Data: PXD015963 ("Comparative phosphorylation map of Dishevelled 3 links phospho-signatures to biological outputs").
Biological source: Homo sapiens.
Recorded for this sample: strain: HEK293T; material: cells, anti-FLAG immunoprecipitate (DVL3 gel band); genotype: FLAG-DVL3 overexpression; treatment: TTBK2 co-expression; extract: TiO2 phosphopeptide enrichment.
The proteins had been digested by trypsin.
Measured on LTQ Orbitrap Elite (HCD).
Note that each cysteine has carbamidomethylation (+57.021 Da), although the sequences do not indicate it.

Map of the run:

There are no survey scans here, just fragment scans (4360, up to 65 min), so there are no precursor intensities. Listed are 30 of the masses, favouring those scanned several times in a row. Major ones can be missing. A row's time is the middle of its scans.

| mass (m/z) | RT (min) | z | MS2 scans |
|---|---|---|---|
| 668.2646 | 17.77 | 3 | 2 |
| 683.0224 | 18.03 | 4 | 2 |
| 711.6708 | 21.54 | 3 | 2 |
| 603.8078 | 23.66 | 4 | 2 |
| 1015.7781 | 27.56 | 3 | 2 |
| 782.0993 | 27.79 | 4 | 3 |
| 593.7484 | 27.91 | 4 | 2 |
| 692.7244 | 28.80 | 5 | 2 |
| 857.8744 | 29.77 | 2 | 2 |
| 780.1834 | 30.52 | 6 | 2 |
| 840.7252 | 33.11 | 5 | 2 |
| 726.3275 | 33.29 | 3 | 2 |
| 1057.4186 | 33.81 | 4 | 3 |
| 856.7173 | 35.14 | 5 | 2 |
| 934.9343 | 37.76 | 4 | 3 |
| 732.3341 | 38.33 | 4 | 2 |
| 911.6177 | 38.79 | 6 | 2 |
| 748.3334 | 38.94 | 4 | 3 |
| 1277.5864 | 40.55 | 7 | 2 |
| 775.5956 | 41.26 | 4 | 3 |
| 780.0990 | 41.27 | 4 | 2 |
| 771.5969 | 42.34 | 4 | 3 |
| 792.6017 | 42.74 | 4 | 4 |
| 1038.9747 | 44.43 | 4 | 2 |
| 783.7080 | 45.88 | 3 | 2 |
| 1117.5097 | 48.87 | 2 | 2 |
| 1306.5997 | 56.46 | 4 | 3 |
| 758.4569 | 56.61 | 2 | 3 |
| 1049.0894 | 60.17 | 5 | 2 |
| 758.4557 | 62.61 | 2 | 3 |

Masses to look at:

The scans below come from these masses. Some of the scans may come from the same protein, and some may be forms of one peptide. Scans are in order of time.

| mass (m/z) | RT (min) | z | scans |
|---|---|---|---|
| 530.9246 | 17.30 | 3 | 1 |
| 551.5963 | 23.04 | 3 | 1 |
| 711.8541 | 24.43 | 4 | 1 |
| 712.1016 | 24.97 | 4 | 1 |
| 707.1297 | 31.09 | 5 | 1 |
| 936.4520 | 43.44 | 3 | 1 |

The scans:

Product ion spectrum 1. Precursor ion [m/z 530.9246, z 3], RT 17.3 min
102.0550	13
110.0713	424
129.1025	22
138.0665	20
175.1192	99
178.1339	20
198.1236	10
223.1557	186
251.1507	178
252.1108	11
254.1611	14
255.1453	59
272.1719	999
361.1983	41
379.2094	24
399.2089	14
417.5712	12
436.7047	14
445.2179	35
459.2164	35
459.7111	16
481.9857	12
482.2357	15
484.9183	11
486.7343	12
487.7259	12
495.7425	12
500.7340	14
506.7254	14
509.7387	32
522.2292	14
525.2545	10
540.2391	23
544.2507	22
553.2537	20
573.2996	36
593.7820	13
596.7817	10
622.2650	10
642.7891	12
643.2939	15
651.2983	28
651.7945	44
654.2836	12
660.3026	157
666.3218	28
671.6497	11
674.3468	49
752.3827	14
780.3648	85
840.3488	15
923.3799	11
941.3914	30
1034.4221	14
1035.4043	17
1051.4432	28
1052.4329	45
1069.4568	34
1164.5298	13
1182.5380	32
Possible identities:
#1 HLQTGENHTSVDPR, probability 0.99
Protein: Pre-mRNA-processing factor 6 (PRPF6, O94906)
Fragment assignments: y2 at 272.1719; Imm-H at 110.0713; a2 at 223.1557; b2 at 251.1507; b12++ at 660.3026; y1 at 175.1192; b7 at 780.3648; y2-NH3 at 255.1453; y6 at 674.3468; b12-NH3++ at 651.7945; b3-H2O at 361.1983; y5 at 573.2996; b8++ at 459.2164; b9++ at 509.7387; b6 at 666.3218; b12-H2O++ at 651.2983; b3 at 379.2094; b10-H2O++ at 544.2507; b10++ at 553.2537; y2-H2O at 254.1611; b9-H2O++ at 500.7340; b11-H2O++ at 593.7820; Imm-E at 102.0550; internal-NH at 252.1108; precursor-NH3+++ at 525.2545

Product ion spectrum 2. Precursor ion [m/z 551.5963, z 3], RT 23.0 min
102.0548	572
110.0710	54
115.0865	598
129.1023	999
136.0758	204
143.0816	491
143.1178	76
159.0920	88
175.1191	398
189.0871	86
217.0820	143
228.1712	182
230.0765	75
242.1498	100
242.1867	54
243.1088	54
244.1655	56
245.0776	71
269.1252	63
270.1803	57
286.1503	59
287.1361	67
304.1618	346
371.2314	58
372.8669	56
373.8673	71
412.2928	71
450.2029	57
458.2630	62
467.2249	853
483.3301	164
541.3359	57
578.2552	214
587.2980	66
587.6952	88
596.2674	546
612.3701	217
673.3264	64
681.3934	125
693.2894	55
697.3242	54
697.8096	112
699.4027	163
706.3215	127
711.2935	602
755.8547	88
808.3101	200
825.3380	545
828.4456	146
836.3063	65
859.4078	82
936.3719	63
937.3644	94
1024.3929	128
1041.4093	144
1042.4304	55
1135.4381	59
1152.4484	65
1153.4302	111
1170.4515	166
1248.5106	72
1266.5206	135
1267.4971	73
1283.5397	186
Possible identities:
#1 AAVKLESENDEYER, probability 0.99
Protein: Pre-mRNA-processing factor 6 (PRPF6, O94906)
Fragment assignments: y3 at 467.2249; y5 at 711.2935; a2 at 115.0865; Imm-E at 102.0548; y4 at 596.2674; y6 at 825.3380; b2 at 143.0816; y1 at 175.1191; y2 at 304.1618; b6 at 612.3701; y4-H2O at 578.2552; Imm-Y at 136.0758; y6-NH3 at 808.3101; y10 at 1283.5397; internal-VK at 228.1712; y9 at 1170.4515; b5 at 483.3301; b7 at 699.4027; b8 at 828.4456; y8 at 1041.4093; internal-ES at 217.0820; y10-NH3 at 1266.5206; y8-NH3 at 1024.3929; y11++ at 706.3215; b7-H2O at 681.3934; y11-NH3++ at 697.8096; y9-NH3 at 1153.4302; b3 at 242.1498; y12++ at 755.8547; internal-ES-CO at 189.0871; internal-ND at 230.0765; internal-DE at 245.0776; internal-AVKL at 412.2928; y2-NH3 at 287.1361; y9-H2O at 1152.4484; y7-H2O at 936.3719; internal-KLES at 458.2630; y2-H2O at 286.1503; internal-KLE at 371.2314; y3-NH3 at 450.2029; y5-H2O at 693.2894; internal-KL at 242.1867

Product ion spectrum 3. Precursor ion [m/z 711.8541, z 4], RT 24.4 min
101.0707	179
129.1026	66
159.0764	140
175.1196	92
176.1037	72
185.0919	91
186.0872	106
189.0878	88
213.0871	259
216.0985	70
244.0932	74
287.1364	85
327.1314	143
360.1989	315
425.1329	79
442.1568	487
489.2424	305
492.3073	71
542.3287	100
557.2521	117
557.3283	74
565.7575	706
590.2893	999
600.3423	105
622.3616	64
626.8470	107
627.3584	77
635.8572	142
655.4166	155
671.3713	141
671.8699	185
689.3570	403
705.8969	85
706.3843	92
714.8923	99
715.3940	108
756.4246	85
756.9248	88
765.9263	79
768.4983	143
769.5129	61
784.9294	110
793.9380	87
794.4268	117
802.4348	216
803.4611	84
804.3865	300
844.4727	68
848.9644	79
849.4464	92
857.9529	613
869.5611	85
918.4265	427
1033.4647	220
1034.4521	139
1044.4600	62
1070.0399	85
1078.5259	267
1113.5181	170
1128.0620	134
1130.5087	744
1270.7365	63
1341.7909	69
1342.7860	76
Possible identities:
#1 KKEGVILTNESAASTGQPDNDVTEGQR, probability 0.99
Protein: RNA cytosine C(5)-methyltransferase NSUN2 (NSUN2, Q08J23)
Fragment assignments: y5 at 590.2893; y10 at 1130.5087; y10++ at 565.7575; b17++ at 857.9529; internal-PDND at 442.1568; y8 at 918.4265; y6 at 689.3570; y3 at 360.1989; y4 at 489.2424; y7 at 804.3865; b21++ at 1078.5259; internal-PD at 213.0871; y9 at 1033.4647; b13++ isotope at 671.8699; Imm-Q at 101.0707; b6 at 655.4166; internal-PDN at 327.1314; b7 at 768.4983; b12++ at 635.8572; b13++ at 671.3713; internal-SA at 159.0764; b22++ at 1128.0620; y10-NH3++ at 557.2521; b16-H2O++ at 784.9294; b14++ isotope at 715.3940; b12-H2O++ at 626.8470; internal-GQ at 186.0872; b11++ at 600.3423; b5 at 542.3287; b14++ at 714.8923; y1 at 175.1196; b17-NH3++ at 849.4464; b14-NH3++ at 706.3843; internal-PD-CO at 185.0919; internal-ST at 189.0878; y5-NH3++ at 287.1364; b8 at 869.5611; internal-NE at 244.0932; b9++ at 492.3073; internal-TN at 216.0985; b2++ at 129.1026

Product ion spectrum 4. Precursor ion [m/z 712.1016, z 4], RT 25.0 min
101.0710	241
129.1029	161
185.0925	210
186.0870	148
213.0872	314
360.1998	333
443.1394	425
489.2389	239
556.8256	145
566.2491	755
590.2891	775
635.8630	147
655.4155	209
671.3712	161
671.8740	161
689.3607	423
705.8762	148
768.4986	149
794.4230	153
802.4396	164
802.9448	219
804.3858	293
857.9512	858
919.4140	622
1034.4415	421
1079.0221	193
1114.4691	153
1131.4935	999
Against scan 3, the neutral mass is about 0.99 Da heavier. Recurring here: that scan's b12++, b13++, b17++, y3, y4, y5, y6 and y7. Moved by the same mass, divided by the ion's charge: scan 3's b21++ to 1079.0221, y8 to 919.4140, y9 to 1034.4415, y10 to 1131.4935, y10++ to 566.2491.
Possible identities:
#1 KKEGVILTNESAASTGQPDN(+0.98)DVTEGQR, probability 0.99
Protein: RNA cytosine C(5)-methyltransferase NSUN2 (NSUN2, Q08J23)
Fragment assignments: y10 at 1131.4935; b17++ at 857.9512; y5 at 590.2891; y10++ at 566.2491; y8 at 919.4140; internal-PDN(+0.98)D at 443.1394; y6 at 689.3607; y9 at 1034.4415; y3 at 360.1998; internal-PD at 213.0872; y7 at 804.3858; Imm-Q at 101.0710; y4 at 489.2389; internal-PD-CO at 185.0925; b6 at 655.4155; b21++ at 1079.0221; b13++ isotope at 671.8740; b2++ at 129.1029; b13++ at 671.3712; y10-NH3 at 1114.4691; b7 at 768.4986; internal-GQ at 186.0870; b14-H2O++ at 705.8762; b12++ at 635.8630; b10++ at 556.8256

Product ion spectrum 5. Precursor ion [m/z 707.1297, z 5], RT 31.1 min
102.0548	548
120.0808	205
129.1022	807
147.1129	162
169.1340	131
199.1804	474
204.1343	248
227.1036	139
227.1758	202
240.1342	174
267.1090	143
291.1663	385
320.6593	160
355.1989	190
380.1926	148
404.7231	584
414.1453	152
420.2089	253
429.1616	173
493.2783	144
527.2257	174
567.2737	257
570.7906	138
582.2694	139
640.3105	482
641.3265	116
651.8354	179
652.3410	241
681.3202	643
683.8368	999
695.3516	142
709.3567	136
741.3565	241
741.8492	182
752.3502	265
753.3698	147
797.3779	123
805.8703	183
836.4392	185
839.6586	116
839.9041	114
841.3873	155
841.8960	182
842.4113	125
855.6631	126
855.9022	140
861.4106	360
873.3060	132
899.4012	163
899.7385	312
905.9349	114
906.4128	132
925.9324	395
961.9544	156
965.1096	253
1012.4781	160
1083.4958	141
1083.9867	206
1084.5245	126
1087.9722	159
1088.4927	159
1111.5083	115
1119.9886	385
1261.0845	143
Possible identities:
#1 ILEHM(+15.99)PVSNQKPDTDEAEDPEKM(+15.99)LANFESGK, probability 0.99
Protein: Probable ATP-dependent RNA helicase DDX23 (DDX23, Q9BUQ8)
Fragment assignments: y12++ at 683.8368; y1-H2O at 129.1022; y6 at 681.3202; Imm-E at 102.0548; b5 at 640.3105; a2 at 199.1804; b16++ at 925.9324; y3 at 291.1663; y20++ at 1119.9886; b15++ at 861.4106; y24+++ isotope at 899.7385; y7 at 752.3502; y5 at 567.2737; y4 at 420.2089; y2 at 204.1343; y12-CH4SO++ isotope at 652.3410; y13++ at 741.3565; Imm-F at 120.0808; b2 at 227.1758; internal-PEK at 355.1989; b7 at 836.4392; y14++ at 805.8703; y15++ isotope at 841.8960; y12-CH4SO++ at 651.8354; internal-LEHM(+15.99) at 527.2257; internal-PDTD at 429.1616; y24+++ at 899.4012; y1 at 147.1129; b5++ at 320.6593; y9 at 1012.4781; y15++ at 841.3873; internal-EHM(+15.99) at 414.1453; internal-LEH at 380.1926; b13++ at 753.3698; b4 at 493.2783; internal-EH at 267.1090; b19++ at 1083.4958; internal-PE at 227.1036; y10++ at 570.7906

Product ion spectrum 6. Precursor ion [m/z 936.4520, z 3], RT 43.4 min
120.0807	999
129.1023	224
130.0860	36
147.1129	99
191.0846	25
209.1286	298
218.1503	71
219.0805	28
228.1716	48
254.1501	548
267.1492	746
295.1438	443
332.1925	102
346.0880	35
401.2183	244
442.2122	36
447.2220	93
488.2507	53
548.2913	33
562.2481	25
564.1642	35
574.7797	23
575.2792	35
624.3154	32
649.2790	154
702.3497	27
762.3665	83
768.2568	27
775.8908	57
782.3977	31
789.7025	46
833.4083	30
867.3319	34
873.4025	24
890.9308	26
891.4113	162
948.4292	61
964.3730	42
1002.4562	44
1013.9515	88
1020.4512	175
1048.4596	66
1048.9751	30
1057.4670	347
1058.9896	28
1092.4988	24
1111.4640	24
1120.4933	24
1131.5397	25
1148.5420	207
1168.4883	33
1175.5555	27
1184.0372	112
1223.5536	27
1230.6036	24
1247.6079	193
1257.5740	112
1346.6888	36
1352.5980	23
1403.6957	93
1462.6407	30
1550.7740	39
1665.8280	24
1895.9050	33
Possible identities:
#1 ENTQRWQNSLRHNLSFNDCFIK, probability 0.35
Protein: Forkhead box protein B1 (FOXB1, Q99853), if the peptide is right
Fragment assignments: Imm-F at 120.0807; b8 at 1057.4670; y1-H2O at 129.1023; b10 at 1257.5740; y1 at 147.1129; b12++ at 775.8908; b12 at 1550.7740; y1-NH3 at 130.0860

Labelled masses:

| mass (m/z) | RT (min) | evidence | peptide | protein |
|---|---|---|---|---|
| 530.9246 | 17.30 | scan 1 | HLQTGENHTSVDPR | PRPF6 |
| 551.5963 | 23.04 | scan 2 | AAVKLESENDEYER | PRPF6 |
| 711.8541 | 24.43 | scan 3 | KKEGVILTNESAASTGQPDNDVTEGQR | NSUN2 |
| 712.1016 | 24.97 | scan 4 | KKEGVILTNESAASTGQPDN(+0.98)DVTEGQR | NSUN2 |
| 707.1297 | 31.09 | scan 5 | ILEHM(+15.99)PVSNQKPDTDEAEDPEKM(+15.99)LANFESGK | DDX23 |
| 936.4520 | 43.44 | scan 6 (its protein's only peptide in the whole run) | ENTQRWQNSLRHNLSFNDCFIK (only a guess) | FOXB1, if the peptide is right (rests on one peptide) |

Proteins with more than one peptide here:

- Scans 1 and 2: 2 peptides of Pre-mRNA-processing factor 6 (PRPF6, O94906). These scans cover residues 190-203 and 647-660 of its 941 residues.